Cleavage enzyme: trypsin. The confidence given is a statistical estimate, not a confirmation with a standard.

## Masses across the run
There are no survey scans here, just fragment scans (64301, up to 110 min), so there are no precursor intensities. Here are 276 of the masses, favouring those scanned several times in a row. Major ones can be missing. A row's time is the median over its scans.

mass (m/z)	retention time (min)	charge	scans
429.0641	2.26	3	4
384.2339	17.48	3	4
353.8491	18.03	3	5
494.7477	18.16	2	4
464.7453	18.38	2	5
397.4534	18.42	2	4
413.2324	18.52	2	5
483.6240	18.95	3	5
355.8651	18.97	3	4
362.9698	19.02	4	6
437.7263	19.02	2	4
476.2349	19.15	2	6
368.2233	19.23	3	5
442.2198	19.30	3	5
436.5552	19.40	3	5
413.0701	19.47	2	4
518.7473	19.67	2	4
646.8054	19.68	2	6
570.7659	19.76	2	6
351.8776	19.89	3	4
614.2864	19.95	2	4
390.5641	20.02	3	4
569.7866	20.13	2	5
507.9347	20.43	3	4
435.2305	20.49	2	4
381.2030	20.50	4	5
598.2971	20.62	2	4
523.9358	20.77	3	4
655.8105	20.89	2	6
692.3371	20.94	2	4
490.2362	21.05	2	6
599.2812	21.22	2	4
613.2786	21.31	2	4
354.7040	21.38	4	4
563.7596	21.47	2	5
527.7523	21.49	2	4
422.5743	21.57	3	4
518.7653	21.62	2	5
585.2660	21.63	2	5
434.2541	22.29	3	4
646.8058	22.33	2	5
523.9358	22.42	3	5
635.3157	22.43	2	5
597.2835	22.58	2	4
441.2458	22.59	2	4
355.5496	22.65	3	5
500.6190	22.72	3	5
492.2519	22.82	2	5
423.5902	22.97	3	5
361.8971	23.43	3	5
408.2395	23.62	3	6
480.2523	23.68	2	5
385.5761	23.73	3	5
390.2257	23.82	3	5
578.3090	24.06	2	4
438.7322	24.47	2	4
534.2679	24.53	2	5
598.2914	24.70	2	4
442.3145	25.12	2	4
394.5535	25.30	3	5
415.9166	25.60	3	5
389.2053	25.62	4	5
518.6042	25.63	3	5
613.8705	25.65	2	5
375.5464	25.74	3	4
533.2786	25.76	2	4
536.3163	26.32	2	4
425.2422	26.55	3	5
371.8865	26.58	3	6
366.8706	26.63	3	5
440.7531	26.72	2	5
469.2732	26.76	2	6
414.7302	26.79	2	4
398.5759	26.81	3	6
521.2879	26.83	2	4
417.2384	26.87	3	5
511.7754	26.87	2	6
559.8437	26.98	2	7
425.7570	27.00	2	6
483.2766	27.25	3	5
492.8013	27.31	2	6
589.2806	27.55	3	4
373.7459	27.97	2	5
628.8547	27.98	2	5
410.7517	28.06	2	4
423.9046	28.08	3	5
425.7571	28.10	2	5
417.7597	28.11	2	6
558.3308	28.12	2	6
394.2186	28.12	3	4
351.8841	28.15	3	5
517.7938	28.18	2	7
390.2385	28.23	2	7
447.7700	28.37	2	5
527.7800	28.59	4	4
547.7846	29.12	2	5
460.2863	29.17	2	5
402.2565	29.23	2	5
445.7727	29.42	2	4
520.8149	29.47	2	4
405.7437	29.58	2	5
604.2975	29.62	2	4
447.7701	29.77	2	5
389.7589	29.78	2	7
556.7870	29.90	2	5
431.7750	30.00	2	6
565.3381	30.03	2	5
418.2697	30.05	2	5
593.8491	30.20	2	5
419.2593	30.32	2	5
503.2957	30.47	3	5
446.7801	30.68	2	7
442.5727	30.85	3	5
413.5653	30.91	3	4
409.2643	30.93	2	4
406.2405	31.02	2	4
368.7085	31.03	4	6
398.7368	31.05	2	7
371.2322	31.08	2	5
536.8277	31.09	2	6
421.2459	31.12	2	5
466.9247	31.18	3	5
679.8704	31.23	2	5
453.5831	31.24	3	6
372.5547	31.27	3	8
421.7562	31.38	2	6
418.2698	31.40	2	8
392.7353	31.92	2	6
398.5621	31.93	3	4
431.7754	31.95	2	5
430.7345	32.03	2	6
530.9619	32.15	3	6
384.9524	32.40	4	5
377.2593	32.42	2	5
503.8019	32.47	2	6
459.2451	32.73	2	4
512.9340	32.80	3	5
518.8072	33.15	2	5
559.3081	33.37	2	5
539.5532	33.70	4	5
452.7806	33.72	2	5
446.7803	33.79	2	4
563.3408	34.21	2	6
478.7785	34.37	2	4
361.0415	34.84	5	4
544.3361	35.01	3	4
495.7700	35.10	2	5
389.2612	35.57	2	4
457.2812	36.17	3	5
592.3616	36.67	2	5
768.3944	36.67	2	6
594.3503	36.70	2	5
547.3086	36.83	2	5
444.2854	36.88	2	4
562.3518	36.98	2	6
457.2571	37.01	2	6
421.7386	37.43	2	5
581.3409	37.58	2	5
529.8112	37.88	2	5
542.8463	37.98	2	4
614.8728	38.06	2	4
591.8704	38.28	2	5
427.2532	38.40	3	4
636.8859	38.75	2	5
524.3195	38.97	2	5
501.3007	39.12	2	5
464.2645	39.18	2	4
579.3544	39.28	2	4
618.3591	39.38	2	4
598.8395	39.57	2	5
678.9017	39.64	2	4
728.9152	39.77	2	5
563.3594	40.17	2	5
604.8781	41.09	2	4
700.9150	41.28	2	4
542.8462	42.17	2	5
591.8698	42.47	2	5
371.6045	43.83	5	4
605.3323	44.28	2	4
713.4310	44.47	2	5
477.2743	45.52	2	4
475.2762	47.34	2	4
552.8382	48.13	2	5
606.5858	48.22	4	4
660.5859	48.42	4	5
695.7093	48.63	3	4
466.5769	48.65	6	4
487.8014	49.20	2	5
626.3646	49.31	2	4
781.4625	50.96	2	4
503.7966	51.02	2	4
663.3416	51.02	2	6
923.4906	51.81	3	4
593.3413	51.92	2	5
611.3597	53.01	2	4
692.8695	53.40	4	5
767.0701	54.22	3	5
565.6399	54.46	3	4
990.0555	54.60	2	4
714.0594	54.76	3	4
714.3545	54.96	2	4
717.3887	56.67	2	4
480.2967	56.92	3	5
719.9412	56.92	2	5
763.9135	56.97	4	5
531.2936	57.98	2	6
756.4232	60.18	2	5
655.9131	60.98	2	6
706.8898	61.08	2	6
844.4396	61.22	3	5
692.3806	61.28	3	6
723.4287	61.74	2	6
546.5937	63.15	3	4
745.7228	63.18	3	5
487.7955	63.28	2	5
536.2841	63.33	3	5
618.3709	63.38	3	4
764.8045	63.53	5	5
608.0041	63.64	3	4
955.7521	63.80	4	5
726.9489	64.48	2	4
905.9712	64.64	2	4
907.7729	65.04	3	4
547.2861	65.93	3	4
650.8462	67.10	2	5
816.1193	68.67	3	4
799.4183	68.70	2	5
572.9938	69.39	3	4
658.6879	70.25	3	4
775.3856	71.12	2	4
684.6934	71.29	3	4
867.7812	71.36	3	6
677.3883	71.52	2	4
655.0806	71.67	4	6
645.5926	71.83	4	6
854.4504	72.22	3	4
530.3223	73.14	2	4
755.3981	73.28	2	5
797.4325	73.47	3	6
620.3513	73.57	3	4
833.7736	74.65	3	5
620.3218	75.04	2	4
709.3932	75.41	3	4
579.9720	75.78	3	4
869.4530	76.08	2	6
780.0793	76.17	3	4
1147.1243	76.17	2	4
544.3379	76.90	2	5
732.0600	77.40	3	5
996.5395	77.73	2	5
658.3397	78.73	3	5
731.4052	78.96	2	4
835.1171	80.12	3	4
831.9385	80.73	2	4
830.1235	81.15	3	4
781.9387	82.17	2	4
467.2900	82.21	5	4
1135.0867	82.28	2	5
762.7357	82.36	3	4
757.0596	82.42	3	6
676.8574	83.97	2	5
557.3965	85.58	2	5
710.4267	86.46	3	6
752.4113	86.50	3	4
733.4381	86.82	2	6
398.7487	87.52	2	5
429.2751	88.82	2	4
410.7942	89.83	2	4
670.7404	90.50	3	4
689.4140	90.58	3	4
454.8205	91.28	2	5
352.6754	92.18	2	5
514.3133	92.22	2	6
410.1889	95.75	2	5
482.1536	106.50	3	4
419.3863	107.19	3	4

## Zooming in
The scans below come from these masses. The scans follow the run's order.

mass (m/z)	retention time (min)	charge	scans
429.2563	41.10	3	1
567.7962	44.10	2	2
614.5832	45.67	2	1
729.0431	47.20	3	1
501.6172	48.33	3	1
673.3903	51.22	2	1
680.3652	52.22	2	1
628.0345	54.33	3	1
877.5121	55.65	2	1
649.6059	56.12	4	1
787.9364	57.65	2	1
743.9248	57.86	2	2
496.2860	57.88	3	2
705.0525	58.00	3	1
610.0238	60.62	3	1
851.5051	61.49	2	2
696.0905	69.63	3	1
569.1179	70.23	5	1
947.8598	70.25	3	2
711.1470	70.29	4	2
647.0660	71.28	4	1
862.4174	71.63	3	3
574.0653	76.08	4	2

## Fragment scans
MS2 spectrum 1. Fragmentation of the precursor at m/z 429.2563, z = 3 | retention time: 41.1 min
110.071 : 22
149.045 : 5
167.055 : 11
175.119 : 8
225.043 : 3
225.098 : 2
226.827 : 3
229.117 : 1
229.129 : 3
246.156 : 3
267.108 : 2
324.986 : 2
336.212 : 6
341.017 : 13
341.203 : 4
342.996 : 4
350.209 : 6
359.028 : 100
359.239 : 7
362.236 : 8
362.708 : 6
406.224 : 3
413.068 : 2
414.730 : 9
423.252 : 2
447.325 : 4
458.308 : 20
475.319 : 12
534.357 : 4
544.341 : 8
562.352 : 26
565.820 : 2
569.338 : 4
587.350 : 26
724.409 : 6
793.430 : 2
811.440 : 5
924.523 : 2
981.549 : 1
First choice: (tmtpro)-GLSHEVIAR, 0.99
Fragment assignments: imm H 110.07, y1 175.12, internal SH 225.10, internal EV 229.12, y2-NH3 229.13, y2 246.16, internal HE 267.11, b4-H2O++ 341.20, b4++ 350.21, y3 359.24, b1 362.24, y6++ 362.71, y7++ 406.22, b5++ 414.73, precursor-H2O+++ 423.25, a2 447.33, y4 458.31, b2 475.32, a3 534.36, b3-H2O 544.34, b3 562.35, y5-H2O 569.34, y5 587.35, y6 724.41, y7-H2O 793.43, y7 811.44, y8 924.52

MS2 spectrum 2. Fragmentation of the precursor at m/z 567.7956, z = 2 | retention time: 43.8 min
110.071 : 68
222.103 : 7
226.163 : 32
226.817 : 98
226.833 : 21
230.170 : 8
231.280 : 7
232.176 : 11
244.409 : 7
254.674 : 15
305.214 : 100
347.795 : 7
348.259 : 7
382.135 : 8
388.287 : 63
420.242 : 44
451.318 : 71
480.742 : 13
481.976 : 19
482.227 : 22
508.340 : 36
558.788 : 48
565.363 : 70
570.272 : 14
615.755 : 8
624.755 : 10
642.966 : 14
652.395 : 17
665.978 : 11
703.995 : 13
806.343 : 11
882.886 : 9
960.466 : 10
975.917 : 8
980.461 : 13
First choice: not identified

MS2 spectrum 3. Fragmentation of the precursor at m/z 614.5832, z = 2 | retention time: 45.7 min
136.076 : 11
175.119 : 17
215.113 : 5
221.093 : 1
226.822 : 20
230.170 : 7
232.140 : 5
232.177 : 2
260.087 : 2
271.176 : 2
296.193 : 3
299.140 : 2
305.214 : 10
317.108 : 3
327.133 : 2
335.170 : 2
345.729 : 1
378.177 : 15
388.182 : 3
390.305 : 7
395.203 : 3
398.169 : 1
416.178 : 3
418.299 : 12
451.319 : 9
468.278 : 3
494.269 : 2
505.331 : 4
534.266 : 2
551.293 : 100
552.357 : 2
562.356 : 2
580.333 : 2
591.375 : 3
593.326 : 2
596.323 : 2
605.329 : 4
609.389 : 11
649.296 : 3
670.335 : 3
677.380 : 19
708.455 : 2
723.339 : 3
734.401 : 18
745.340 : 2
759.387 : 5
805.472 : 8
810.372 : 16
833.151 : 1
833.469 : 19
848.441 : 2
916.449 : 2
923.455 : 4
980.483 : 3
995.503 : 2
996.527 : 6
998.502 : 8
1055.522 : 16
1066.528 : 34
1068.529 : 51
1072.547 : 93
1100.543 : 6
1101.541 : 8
First choice: unknown
Some peaks fit a peptide that may have been co-isolated: (tmtpro)-ISGDGVYGR, 2+, precursor 614.34. Ions: y1 175.12, y2 232.14, y3 395.20, y4 494.27, b2 505.33, y5 551.29, b3 562.36, b4 677.38, y7 723.34, b5 734.40, y8 810.37, b6 833.47, b7 996.53

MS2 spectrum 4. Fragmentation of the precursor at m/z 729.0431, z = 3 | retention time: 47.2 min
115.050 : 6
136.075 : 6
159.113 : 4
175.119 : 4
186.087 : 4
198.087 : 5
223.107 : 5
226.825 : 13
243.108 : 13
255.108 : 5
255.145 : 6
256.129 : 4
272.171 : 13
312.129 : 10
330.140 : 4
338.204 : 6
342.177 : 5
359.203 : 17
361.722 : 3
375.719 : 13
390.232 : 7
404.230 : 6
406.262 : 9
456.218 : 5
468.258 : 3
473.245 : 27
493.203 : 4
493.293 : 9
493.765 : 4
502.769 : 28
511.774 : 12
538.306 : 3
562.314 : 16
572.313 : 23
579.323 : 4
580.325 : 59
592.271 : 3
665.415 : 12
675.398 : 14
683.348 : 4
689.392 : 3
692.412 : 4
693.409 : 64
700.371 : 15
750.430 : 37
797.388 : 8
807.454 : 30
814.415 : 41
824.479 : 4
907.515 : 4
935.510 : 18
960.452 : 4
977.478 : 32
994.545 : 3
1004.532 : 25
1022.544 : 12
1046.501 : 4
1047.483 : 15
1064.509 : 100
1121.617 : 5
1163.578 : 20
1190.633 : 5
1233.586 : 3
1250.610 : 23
First choice: (tmtpro)-TSSIGGQSVSYNQVNSPR, 0.99
Fragment assignments: internal GG 115.05, imm Y 136.08, y1 175.12, internal GQ 186.09, internal NQ 243.11, y2-NH3 255.15, y2 272.17, internal GGQS 330.14, y3-NH3 342.18, y3 359.20, b1 406.26, y4-NH3 456.22, y4 473.25, internal SYNQ 493.20, b2 493.29, b3-H2O 562.31, y5 572.31, b3 580.33, a4 665.42, b4-H2O 675.40, y6-NH3 683.35, b4 693.41, y6 700.37, b5 750.43, y7-NH3 797.39, b6 807.45, y7 814.42, a7 907.52, b7 935.51, y8-NH3 960.45, y8 977.48, a8 994.55, b8-H2O 1004.53, b8 1022.54, y9-H2O 1046.50, y9-NH3 1047.48, y9 1064.51, b9 1121.62, y10 1163.58, b10-H2O 1190.63, y11-NH3 1233.59, y11 1250.61

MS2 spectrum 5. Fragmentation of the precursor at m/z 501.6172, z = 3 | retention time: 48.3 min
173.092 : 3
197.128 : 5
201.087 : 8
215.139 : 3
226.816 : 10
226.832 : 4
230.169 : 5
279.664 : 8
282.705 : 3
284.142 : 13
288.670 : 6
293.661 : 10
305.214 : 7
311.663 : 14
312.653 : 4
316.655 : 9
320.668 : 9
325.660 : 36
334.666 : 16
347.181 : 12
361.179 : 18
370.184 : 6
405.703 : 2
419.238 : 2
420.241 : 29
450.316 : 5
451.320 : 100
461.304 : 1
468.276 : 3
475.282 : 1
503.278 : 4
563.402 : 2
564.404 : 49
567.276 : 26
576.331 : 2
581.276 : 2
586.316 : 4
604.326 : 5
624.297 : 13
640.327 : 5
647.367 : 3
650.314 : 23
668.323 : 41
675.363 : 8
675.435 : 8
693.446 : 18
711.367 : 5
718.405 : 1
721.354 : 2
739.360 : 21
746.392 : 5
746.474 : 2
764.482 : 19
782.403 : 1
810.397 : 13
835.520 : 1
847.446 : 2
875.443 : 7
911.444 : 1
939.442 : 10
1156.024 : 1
First choice: (tmtpro)-DM(ox)TAAELK(tmtpro), 0.99
Fragment assignments: internal TA 173.09, internal AE 201.09, y2++ 282.71, intact tag 305.21, b1 420.24, y1 451.32, b2-CH4SO 503.28, y2 564.40, b2 567.28, b3-CH4SO 604.33, a3 640.33, b3-H2O 650.31, b3 668.32, b4-CH4SO 675.36, y3-H2O 675.44, y3 693.45, a4 711.37, b4-H2O 721.35, b4 739.36, y4-H2O 746.47, y4 764.48, a5 782.40, b5 810.40, y5 835.52, b6-CH4SO 875.44, a6 911.44, b6 939.44

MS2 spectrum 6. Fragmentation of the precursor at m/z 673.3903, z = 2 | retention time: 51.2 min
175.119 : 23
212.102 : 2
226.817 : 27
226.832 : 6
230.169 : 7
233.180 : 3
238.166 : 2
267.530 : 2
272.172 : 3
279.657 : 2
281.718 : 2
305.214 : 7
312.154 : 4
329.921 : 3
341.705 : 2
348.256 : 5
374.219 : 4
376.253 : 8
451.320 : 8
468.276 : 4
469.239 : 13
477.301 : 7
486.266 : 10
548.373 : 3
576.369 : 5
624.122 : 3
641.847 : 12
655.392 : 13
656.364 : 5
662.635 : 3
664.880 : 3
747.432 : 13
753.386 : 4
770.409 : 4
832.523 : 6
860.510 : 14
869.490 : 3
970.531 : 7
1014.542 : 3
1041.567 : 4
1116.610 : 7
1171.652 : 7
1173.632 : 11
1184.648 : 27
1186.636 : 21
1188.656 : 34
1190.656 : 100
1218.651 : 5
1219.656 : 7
First choice: (tmtpro)-ATVNGLPVDR, 0.99
Fragment assignments: y1 175.12, intact tag 305.21, internal PVD 312.15, a1 348.26, b1 376.25, y4-NH3 469.24, b2 477.30, y4 486.27, a3 548.37, b3 576.37, y6 656.36, precursor-NH3++ 664.88, b5 747.43, y7-NH3 753.39, y7 770.41, a6 832.52, b6 860.51, y8 869.49, y9 970.53, b9 1171.65

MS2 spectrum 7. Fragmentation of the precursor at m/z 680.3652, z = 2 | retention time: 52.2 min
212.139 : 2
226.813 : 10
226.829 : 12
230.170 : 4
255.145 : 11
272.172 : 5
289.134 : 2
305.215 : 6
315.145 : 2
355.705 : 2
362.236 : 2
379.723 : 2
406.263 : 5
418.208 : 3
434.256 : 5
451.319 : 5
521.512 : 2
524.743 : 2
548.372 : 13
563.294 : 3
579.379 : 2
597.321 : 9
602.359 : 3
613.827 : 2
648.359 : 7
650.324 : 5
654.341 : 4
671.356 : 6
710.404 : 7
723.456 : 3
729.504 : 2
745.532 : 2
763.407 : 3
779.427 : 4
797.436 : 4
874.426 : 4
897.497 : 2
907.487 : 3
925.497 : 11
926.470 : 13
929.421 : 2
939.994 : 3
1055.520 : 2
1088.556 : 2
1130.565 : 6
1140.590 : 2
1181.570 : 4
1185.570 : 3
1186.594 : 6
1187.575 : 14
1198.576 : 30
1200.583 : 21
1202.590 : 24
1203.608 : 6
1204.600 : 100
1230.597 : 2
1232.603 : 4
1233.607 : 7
First choice: (tmtpro)-EYLSQYPR, 0.99
Fragment assignments: y2-NH3 255.15, y2 272.17, intact tag 305.22, a1 406.26, y3-NH3 418.21, b1 434.26, y4 563.29, b2 597.32, y5 650.32, precursor-H2O++ 671.36, b3 710.40, y6 763.41, b4-H2O 779.43, b4 797.44, a5 897.50, b5-H2O 907.49, b5 925.50, y7 926.47, b6 1088.56

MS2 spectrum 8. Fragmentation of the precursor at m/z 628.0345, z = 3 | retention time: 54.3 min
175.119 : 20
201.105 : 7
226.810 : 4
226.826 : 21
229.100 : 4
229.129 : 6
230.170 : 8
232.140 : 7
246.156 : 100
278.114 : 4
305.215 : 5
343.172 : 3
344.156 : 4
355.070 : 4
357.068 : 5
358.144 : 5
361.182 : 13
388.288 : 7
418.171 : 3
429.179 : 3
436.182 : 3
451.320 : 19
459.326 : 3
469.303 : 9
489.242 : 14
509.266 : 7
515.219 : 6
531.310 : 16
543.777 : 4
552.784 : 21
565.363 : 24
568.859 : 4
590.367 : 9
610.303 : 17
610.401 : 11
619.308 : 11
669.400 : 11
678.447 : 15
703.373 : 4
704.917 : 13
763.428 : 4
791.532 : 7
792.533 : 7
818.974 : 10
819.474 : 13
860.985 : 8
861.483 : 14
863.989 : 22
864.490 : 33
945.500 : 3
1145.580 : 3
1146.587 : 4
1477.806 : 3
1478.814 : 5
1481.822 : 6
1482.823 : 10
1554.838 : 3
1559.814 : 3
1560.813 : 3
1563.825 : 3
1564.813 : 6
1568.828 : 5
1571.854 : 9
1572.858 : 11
First choice: (tmtpro)-K(tmtpro)AELESAALN(deam)AR, 0.99
Fragment assignments: y1 175.12, y2-NH3 229.13, y2 246.16, intact tag 305.22, y3-H2O 343.17, y3-NH3 344.16, y3 361.18, b3++ 469.30, b5++ 590.37, b7++ 669.40, y7 703.37, b8++ 704.92, b2-NH3 791.53, b10++ 818.97, b10++ isotope 819.47, y9 945.50, y11 1145.58, y11 isotope 1146.59

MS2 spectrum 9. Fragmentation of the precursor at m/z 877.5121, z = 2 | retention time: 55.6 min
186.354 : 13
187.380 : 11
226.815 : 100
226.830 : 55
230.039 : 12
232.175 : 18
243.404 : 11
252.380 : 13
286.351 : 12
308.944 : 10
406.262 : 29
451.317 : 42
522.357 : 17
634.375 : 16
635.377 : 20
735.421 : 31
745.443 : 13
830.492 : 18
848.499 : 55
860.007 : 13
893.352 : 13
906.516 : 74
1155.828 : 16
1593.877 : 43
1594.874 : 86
First choice: (tmtpro)-TVETLPSAEAK(tmtpro), 0.99
Fragment assignments: b1 406.26, y1 451.32, y2 522.36, b3 634.38, b4 735.42, b5-H2O 830.49, b5 848.50, y6 906.52

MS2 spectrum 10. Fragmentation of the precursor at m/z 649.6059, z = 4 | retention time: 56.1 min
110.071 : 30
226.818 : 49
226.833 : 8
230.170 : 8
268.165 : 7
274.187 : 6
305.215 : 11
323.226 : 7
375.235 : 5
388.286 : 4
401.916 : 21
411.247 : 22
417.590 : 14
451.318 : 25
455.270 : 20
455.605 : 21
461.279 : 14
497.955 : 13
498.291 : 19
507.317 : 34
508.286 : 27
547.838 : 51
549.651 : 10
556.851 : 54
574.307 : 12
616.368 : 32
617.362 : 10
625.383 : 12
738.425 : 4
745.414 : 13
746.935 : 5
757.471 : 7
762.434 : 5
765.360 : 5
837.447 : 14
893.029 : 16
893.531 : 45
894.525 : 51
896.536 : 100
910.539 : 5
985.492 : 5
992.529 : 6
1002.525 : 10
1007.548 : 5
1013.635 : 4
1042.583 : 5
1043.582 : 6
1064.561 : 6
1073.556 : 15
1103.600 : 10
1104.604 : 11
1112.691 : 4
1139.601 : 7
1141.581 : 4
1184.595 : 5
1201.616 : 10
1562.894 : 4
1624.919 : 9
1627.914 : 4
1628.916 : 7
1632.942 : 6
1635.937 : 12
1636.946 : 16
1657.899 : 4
First choice: (tmtpro)-LEK(tmtpro)DHYQAQEQLESLR, 0.95
Fragment assignments: imm H 110.07, intact tag 305.22, y3 375.24, b5+++ 411.25, b7+++ 508.29, b4++ 547.84, b5++ 616.37, y5 617.36, y6 745.41, y8-NH3 985.49, y8 1002.53, y9 1073.56, y10-NH3 1184.60, y10 1201.62

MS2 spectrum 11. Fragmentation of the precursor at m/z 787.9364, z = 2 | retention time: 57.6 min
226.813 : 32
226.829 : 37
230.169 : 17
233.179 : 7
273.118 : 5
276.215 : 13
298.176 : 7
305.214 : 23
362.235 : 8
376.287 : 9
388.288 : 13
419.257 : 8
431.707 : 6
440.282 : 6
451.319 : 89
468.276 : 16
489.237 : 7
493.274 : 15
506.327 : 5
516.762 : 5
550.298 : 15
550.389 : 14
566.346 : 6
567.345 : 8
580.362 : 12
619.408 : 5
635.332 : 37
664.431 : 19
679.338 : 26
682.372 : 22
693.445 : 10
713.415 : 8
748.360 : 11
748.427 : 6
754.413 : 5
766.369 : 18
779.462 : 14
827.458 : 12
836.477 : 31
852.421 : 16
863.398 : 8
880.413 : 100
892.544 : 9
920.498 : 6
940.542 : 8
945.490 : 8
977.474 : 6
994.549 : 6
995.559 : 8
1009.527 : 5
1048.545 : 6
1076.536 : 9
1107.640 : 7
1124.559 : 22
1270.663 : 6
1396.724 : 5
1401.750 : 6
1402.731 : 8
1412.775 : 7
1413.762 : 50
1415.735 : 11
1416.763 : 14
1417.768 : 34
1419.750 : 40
First choice: (tmtpro)-NTDINFDK(tmtpro), 0.99
Fragment assignments: intact tag 305.21, b1 419.26, y1 451.32, y2 566.35, b3 635.33, y3 713.42, y4 827.46, y5 940.54, b6 1009.53, b7 1124.56
Further peaks fit a co-eluting peptide: (tmtpro)-YVDAQIEK(tmtpro), 2+, precursor 787.46. Ions: b2 567.35, y2 580.36, b3 682.37, y3 693.45, y5 892.54, b6 994.55

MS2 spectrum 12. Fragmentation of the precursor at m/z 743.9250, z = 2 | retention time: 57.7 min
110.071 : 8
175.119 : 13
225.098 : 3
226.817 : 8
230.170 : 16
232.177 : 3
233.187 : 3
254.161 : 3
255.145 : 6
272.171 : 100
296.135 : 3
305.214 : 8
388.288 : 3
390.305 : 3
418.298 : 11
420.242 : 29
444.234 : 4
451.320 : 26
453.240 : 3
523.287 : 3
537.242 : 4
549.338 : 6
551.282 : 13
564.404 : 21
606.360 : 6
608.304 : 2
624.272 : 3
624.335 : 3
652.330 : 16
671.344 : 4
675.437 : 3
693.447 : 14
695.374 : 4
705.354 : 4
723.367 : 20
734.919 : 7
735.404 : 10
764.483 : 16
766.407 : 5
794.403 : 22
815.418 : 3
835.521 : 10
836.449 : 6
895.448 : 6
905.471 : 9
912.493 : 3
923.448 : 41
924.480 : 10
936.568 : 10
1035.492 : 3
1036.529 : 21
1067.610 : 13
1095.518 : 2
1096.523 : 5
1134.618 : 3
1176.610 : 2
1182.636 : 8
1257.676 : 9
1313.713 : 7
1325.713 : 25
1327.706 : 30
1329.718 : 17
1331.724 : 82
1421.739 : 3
Compared with scan 5, the neutral mass is about 15.99 Da lighter. The peaks in common include that scan's b1, y1, y2, y3, y4 and y5. Shifted by that mass: that scan's b2 to 551.28, b3 to 652.33, b4 to 723.37, b5 to 794.40, b6 to 923.45.
First choice: (tmtpro)-DMTAAELK(tmtpro), 0.99
Fragment assignments: intact tag 305.21, b1 420.24, y1 451.32, a2 523.29, b2 551.28, y2 564.40, a3 624.34, b3 652.33, y3-H2O 675.44, y3 693.45, a4 695.37, b4-H2O 705.35, b4 723.37, precursor-H2O++ 734.92, y4 764.48, a5 766.41, b5 794.40, y5 835.52, a6 895.45, b6 923.45, y6 936.57, b7 1036.53, y7 1067.61
Further peaks fit a co-eluting peptide: (tmtpro)-LMGETSPIAESHAVNDPR, 3+, precursor 743.38. Ions: y1 175.12, y2 272.17, b2 549.34, b3 606.36, y6 671.34, b4 735.40, b5 836.45, y10 1095.52

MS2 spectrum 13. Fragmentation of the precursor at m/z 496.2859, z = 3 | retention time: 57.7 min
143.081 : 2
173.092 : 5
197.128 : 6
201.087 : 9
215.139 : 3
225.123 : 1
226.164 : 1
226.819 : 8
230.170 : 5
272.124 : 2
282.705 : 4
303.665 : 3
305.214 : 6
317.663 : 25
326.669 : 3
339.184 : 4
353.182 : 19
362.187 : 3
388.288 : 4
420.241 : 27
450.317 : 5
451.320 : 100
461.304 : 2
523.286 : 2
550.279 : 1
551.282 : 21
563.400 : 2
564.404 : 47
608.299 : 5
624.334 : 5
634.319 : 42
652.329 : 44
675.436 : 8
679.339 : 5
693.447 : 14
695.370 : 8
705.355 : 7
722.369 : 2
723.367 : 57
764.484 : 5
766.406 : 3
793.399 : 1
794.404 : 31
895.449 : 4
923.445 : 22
The same neutral mass as scan 12, at another charge and at about the same time. The peaks in common include that scan's b3, b4, b5, b6, y1, y2, y3 and y4.
First choice: (tmtpro)-DMTAAELK(tmtpro), 0.99
Fragment assignments: internal AA 143.08, internal TA 173.09, internal AE 201.09, y1++ 226.16, internal AAE 272.12, y2++ 282.71, intact tag 305.21, b1 420.24, y1 451.32, a2 523.29, b2 551.28, y2 564.40, a3 624.33, b3-H2O 634.32, b3 652.33, y3-H2O 675.44, y3 693.45, a4 695.37, b4-H2O 705.36, b4 723.37, y4 764.48, a5 766.41, b5 794.40, a6 895.45, b6 923.45

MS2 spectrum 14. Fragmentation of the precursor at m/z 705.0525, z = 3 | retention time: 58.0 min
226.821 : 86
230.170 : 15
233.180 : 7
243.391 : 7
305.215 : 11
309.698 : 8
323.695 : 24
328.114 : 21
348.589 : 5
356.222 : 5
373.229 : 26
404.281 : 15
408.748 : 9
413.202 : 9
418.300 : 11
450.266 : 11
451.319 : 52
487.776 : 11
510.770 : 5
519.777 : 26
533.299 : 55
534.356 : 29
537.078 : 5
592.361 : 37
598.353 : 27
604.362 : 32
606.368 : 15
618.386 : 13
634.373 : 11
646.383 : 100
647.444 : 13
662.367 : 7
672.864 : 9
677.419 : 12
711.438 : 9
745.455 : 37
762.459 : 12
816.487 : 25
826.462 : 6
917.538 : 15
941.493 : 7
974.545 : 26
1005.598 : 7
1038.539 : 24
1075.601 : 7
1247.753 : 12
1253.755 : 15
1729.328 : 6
First choice: (tmtpro)-GGNIVATGTPDDIM(ox)K(tmtpro), 0.99
Fragment assignments: intact tag 305.22, internal PDD 328.11, y3++ 356.22, y1 451.32, y6-CH4SO++ 487.78, y6-H2O++ 510.77, y6++ 519.78, b3 533.30, y2-CH4SO 534.36, y2 598.35, a4 618.39, b4 646.38, y3-CH4SO 647.44, y3 711.44, b5 745.46, b6 816.49, y4 826.46, b7 917.54, y5 941.49, b8 974.55, y6 1038.54, b9 1075.60

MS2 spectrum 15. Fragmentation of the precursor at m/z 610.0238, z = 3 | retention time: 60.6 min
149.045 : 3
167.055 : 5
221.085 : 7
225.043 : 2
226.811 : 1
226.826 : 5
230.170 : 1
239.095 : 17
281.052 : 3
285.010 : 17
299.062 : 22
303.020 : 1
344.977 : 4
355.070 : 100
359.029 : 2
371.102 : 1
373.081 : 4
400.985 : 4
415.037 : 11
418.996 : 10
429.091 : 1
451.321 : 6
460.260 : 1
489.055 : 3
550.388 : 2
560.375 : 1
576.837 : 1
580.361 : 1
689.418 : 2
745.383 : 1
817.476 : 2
First choice: (tmtpro)-ALAFARAENEK(tmtpro), 0.55
Fragment assignments: y1 451.32, b3 560.38, y2 580.36, b4-H2O 689.42

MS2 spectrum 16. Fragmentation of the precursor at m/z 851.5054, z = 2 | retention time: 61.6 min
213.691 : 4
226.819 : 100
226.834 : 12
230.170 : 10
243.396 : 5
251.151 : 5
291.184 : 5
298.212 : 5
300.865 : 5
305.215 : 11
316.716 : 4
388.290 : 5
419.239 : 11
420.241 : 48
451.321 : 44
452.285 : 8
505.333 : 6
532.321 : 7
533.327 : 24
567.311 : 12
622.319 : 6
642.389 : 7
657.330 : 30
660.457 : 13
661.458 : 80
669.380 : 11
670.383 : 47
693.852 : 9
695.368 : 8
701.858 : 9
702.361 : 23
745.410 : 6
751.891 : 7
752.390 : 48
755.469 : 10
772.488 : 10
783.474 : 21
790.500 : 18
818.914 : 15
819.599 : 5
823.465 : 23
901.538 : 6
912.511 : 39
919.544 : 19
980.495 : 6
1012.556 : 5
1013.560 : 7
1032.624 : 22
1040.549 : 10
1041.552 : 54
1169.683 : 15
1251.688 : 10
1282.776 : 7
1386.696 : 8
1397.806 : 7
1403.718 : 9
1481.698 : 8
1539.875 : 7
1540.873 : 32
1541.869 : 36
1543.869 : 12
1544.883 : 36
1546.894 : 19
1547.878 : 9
First choice: (tmtpro)-DIHLEEPIK(tmtpro), 0.99
Fragment assignments: internal IH 251.15, intact tag 305.22, b1 420.24, y1 451.32, a2 505.33, b2 533.33, a3 642.39, y3 661.46, b3 670.38, a4 755.47, y4-H2O 772.49, b4 783.47, y4 790.50, y5-H2O 901.54, b5 912.51, y5 919.54, a6 1013.56, y6 1032.62, b6 1041.55, y7 1169.68, b8 1251.69, y8 1282.78

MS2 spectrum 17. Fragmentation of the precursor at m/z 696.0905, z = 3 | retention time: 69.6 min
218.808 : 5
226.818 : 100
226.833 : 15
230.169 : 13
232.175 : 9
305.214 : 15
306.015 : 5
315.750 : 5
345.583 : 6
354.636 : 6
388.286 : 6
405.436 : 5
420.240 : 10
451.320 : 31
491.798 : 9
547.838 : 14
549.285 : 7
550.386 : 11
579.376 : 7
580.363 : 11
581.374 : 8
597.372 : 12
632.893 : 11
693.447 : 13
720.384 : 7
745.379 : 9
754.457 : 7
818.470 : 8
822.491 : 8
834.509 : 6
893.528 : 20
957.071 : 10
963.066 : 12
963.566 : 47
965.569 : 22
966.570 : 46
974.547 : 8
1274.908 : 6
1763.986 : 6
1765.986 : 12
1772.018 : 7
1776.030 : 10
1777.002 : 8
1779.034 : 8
First choice: (tmtpro)-DEK(tmtpro)LVAELEK(tmtpro), 0.99
Fragment assignments: intact tag 305.21, b1 420.24, y1 451.32, b4++ 547.84, b2 549.29, y2 580.36, b5++ 597.37, b6++ 632.89, y3 693.45, b9++ 818.47, y4 822.49, y5 893.53, b3-H2O 963.57

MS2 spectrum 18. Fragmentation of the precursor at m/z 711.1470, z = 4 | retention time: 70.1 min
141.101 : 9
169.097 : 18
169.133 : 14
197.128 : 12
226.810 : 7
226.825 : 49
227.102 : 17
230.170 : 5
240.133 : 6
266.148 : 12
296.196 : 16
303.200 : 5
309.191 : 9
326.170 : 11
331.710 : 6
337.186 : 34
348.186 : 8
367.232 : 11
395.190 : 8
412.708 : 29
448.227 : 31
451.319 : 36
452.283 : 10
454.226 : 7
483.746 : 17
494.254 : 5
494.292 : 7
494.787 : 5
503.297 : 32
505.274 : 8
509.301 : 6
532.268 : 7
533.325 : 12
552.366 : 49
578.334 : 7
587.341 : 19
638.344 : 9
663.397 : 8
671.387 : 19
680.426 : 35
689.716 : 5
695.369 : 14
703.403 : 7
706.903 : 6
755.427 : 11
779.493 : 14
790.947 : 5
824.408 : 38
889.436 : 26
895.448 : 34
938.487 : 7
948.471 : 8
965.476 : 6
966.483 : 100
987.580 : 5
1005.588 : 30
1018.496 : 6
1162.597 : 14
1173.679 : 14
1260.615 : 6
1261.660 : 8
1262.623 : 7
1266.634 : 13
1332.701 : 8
First choice: (tmtpro)-FGQ(deam)GEAAPVVAPAPAPAPEVQTK(tmtpro), 0.99
Fragment assignments: internal AP-CO 141.10, internal AP 169.10, internal PV-CO 169.13, internal PV 197.13, internal PE 227.10, internal AAP 240.13, internal PAP 266.15, internal PVV 296.20, internal PEV 326.17, y3-H2O++ 331.71, internal APAP 337.19, internal APVV 367.23, internal PAPE 395.19, y1 451.32, b1 452.28, internal PEVQ 454.23, y6-H2O++ 494.29, y6-NH3++ 494.79, y6++ 503.30, internal PAPAPA 505.27, b2 509.30, y2 552.37, y8-H2O++ 578.33, y8++ 587.34, b3 638.34, y3-NH3 663.40, y10++ 671.39, y3 680.43, b4 695.37, y11++ 706.90, y12++ 755.43, y4 779.49, y13++ 790.95, b5 824.41, b6 895.45, a7 938.49, b7-H2O 948.47, b7 966.48, y6-H2O 987.58, y6 1005.59, b9 1162.60, y8 1173.68, b10 1261.66, b11 1332.70

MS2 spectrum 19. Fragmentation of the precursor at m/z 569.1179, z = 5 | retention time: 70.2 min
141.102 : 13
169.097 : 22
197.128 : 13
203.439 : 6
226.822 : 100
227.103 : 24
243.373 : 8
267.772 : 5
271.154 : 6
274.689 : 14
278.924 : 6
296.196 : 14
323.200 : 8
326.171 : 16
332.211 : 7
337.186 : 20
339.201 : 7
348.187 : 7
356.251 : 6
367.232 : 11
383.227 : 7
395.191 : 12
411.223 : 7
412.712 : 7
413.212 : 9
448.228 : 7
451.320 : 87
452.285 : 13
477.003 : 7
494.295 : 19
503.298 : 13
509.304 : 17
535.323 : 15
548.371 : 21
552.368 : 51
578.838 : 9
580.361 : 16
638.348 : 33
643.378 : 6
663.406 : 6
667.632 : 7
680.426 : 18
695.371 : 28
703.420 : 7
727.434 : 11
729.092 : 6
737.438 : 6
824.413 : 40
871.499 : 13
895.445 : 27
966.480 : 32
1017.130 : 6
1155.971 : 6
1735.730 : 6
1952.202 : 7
The same neutral mass as scan 18, in a different charge state and at about the same time. Shared peaks include scan 18's b4, b5, b6, b7, y1, y2, y3 and y6++.
First choice: (tmtpro)-FGQ(deam)GEAAPVVAPAPAPAPEVQTK(tmtpro), 0.99
Fragment assignments: internal AP-CO 141.10, internal AP 169.10, internal PV 197.13, internal PE 227.10, internal PVV 296.20, internal PEV 326.17, internal APAP 337.19, internal AAPV 339.20, internal APVV 367.23, internal PAPE 395.19, y1 451.32, b1 452.29, y6-H2O++ 494.30, y6++ 503.30, b2 509.30, internal PVVAPA 535.32, y2 552.37, b3 638.35, y3-NH3 663.41, y3 680.43, b4 695.37, b5 824.41, b6 895.45, b7 966.48

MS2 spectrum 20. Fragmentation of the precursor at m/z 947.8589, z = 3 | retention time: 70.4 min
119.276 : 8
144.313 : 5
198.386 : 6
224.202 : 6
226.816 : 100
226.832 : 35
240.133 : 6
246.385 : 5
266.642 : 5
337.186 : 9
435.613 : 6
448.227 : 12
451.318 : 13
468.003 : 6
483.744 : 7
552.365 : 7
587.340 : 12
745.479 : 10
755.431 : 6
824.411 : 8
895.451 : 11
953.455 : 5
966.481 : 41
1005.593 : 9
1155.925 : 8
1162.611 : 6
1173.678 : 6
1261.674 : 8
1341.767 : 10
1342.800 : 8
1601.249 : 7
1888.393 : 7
The same neutral mass as scan 19, at another charge and at about the same time. Recurring here: scan 19's b5, b6, b7, y1 and y2.
First choice: (tmtpro)-FGQ(deam)GEAAPVVAPAPAPAPEVQTK(tmtpro), 0.90
Fragment assignments: internal AAP 240.13, internal APAP 337.19, y1 451.32, y2 552.37, y8++ 587.34, y12++ 755.43, b5 824.41, b6 895.45, b7 966.48, y6 1005.59, b9 1162.61, y8 1173.68, b10 1261.67, y10 1341.77

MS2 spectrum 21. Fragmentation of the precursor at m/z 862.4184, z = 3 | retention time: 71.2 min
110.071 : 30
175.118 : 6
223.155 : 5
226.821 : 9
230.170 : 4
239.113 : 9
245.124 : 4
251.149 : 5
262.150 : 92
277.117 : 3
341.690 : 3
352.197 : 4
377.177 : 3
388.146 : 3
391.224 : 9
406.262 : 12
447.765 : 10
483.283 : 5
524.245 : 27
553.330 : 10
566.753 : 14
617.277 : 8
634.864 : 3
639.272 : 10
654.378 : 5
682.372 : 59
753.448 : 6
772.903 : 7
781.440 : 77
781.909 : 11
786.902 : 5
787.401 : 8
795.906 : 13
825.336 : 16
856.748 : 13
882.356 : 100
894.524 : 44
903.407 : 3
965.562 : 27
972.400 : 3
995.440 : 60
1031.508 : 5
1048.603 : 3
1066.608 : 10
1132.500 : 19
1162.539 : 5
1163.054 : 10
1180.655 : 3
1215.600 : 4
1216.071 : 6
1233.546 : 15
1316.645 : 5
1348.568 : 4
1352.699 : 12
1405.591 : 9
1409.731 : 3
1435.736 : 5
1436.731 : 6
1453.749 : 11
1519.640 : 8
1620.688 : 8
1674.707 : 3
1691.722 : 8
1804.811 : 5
First choice: (tmtpro)-TFEVLATNGDTHLGGEDFDSR, 0.99
Fragment assignments: imm H 110.07, y1 175.12, internal HL-CO 223.16, internal TH 239.11, y2-NH3 245.12, internal HL 251.15, y2 262.15, internal FE 277.12, internal THL 352.20, y3 377.18, internal TNGD 388.15, b1 406.26, y4 524.25, b2 553.33, y10++ 566.75, y11++ 617.28, y5 639.27, a3 654.38, b3 682.37, a4 753.45, b4 781.44, b12-H2O++ 786.90, b12-NH3++ 787.40, b12++ 795.91, y7 825.34, precursor-NH3+++ 856.75, y8 882.36, b5 894.52, b6 965.56, y9 995.44, b17++ 1031.51, b7-H2O 1048.60, b7 1066.61, y10 1132.50, b8 1180.66, y11 1233.55, y12 1348.57, b10 1352.70, y13 1405.59, b11-H2O 1435.74, b11-NH3 1436.73, b11 1453.75, y14 1519.64, y15 1620.69, y16-NH3 1674.71, y16 1691.72, y17 1804.81

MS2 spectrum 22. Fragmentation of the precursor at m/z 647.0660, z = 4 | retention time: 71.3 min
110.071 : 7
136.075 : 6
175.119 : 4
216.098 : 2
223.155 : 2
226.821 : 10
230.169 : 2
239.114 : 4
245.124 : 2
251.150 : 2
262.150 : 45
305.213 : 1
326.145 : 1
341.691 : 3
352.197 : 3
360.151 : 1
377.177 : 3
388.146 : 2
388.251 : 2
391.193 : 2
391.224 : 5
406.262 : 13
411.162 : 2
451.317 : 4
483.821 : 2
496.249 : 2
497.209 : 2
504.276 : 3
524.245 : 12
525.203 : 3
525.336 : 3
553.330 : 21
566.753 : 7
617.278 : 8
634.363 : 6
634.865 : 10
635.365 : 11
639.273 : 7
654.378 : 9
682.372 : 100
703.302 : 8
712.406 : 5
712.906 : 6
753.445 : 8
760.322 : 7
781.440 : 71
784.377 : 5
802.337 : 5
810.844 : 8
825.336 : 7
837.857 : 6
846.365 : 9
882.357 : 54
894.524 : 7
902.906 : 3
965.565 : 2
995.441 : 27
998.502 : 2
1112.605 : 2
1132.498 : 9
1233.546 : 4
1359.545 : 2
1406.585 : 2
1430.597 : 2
The same neutral mass as scan 21, in a different charge state and at about the same time. Shared peaks include scan 21's y5, y7, y8, y9, y10, y10++, y11 and y11++.
First choice: (tmtpro)-TFEVLATNGDTHLGGEDFDSR, 0.99
Fragment assignments: imm H 110.07, y1 175.12, internal TN 216.10, internal HL-CO 223.16, internal TH 239.11, y2-NH3 245.12, internal HL 251.15, y2 262.15, intact tag 305.21, internal THL 352.20, y3-NH3 360.15, y3 377.18, internal TNGD 388.15, b1 406.26, internal GDTH 411.16, y4 524.25, a2 525.34, b2 553.33, y10++ 566.75, y11++ 617.28, y5 639.27, a3 654.38, b3 682.37, y13++ 703.30, a4 753.45, y14++ 760.32, b4 781.44, y15-NH3++ 802.34, y15++ 810.84, y7 825.34, y16-NH3++ 837.86, y16++ 846.37, y8 882.36, b5 894.52, y17++ 902.91, b6 965.57, y9 995.44, y10 1132.50, y11 1233.55

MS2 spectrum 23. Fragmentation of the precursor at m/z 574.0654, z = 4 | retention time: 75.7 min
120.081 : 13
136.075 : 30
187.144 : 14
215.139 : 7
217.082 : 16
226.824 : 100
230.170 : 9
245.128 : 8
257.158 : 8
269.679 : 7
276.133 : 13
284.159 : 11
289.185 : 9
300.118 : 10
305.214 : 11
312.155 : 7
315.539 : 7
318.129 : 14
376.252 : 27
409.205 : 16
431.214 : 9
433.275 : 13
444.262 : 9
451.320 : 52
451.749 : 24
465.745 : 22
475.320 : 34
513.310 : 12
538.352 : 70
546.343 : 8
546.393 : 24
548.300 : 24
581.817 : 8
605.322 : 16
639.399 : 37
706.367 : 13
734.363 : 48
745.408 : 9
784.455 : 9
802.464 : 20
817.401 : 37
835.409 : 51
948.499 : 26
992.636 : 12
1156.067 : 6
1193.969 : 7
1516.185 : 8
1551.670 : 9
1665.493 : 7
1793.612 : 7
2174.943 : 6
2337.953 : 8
First choice: (tmtpro)-AGN(deam)GETILTSELYTSK(tmtpro), 0.99
Fragment assignments: imm Y 136.08, internal TI-CO 187.14, internal TI 215.14, internal SE 217.08, y2++ 269.68, internal TSE-H2O 300.12, intact tag 305.21, internal TSE 318.13, b1 376.25, internal LTSE 431.21, b2 433.28, y1 451.32, y2 538.35, b3 548.30, b4 605.32, y3 639.40, a5 706.37, b5 734.36, y4-H2O 784.46, y4 802.46, b6-H2O 817.40, b6 835.41, b7 948.50

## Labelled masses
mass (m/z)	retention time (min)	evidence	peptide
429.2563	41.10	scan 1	(tmtpro)-GLSHEVIAR
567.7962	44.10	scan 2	unassigned
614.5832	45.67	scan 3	unassigned
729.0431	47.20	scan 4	(tmtpro)-TSSIGGQSVSYNQVNSPR
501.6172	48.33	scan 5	(tmtpro)-DM(ox)TAAELK(tmtpro)
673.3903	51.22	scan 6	(tmtpro)-ATVNGLPVDR
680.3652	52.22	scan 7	(tmtpro)-EYLSQYPR
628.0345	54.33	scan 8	(tmtpro)-K(tmtpro)AELESAALN(deam)AR
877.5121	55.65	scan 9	(tmtpro)-TVETLPSAEAK(tmtpro)
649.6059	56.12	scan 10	(tmtpro)-LEK(tmtpro)DHYQAQEQLESLR
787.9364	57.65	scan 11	(tmtpro)-NTDINFDK(tmtpro)
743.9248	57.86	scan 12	(tmtpro)-DMTAAELK(tmtpro)
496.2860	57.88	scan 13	(tmtpro)-DMTAAELK(tmtpro)
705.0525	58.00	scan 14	(tmtpro)-GGNIVATGTPDDIM(ox)K(tmtpro)
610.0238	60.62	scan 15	(tmtpro)-ALAFARAENEK(tmtpro) (uncertain)
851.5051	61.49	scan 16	(tmtpro)-DIHLEEPIK(tmtpro)
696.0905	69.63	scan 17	(tmtpro)-DEK(tmtpro)LVAELEK(tmtpro)
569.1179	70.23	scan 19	(tmtpro)-FGQ(deam)GEAAPVVAPAPAPAPEVQTK(tmtpro)
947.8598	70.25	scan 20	(tmtpro)-FGQ(deam)GEAAPVVAPAPAPAPEVQTK(tmtpro)
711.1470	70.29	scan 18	(tmtpro)-FGQ(deam)GEAAPVVAPAPAPAPEVQTK(tmtpro)
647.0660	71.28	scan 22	(tmtpro)-TFEVLATNGDTHLGGEDFDSR
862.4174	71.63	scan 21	(tmtpro)-TFEVLATNGDTHLGGEDFDSR
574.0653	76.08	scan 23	(tmtpro)-AGN(deam)GETILTSELYTSK(tmtpro)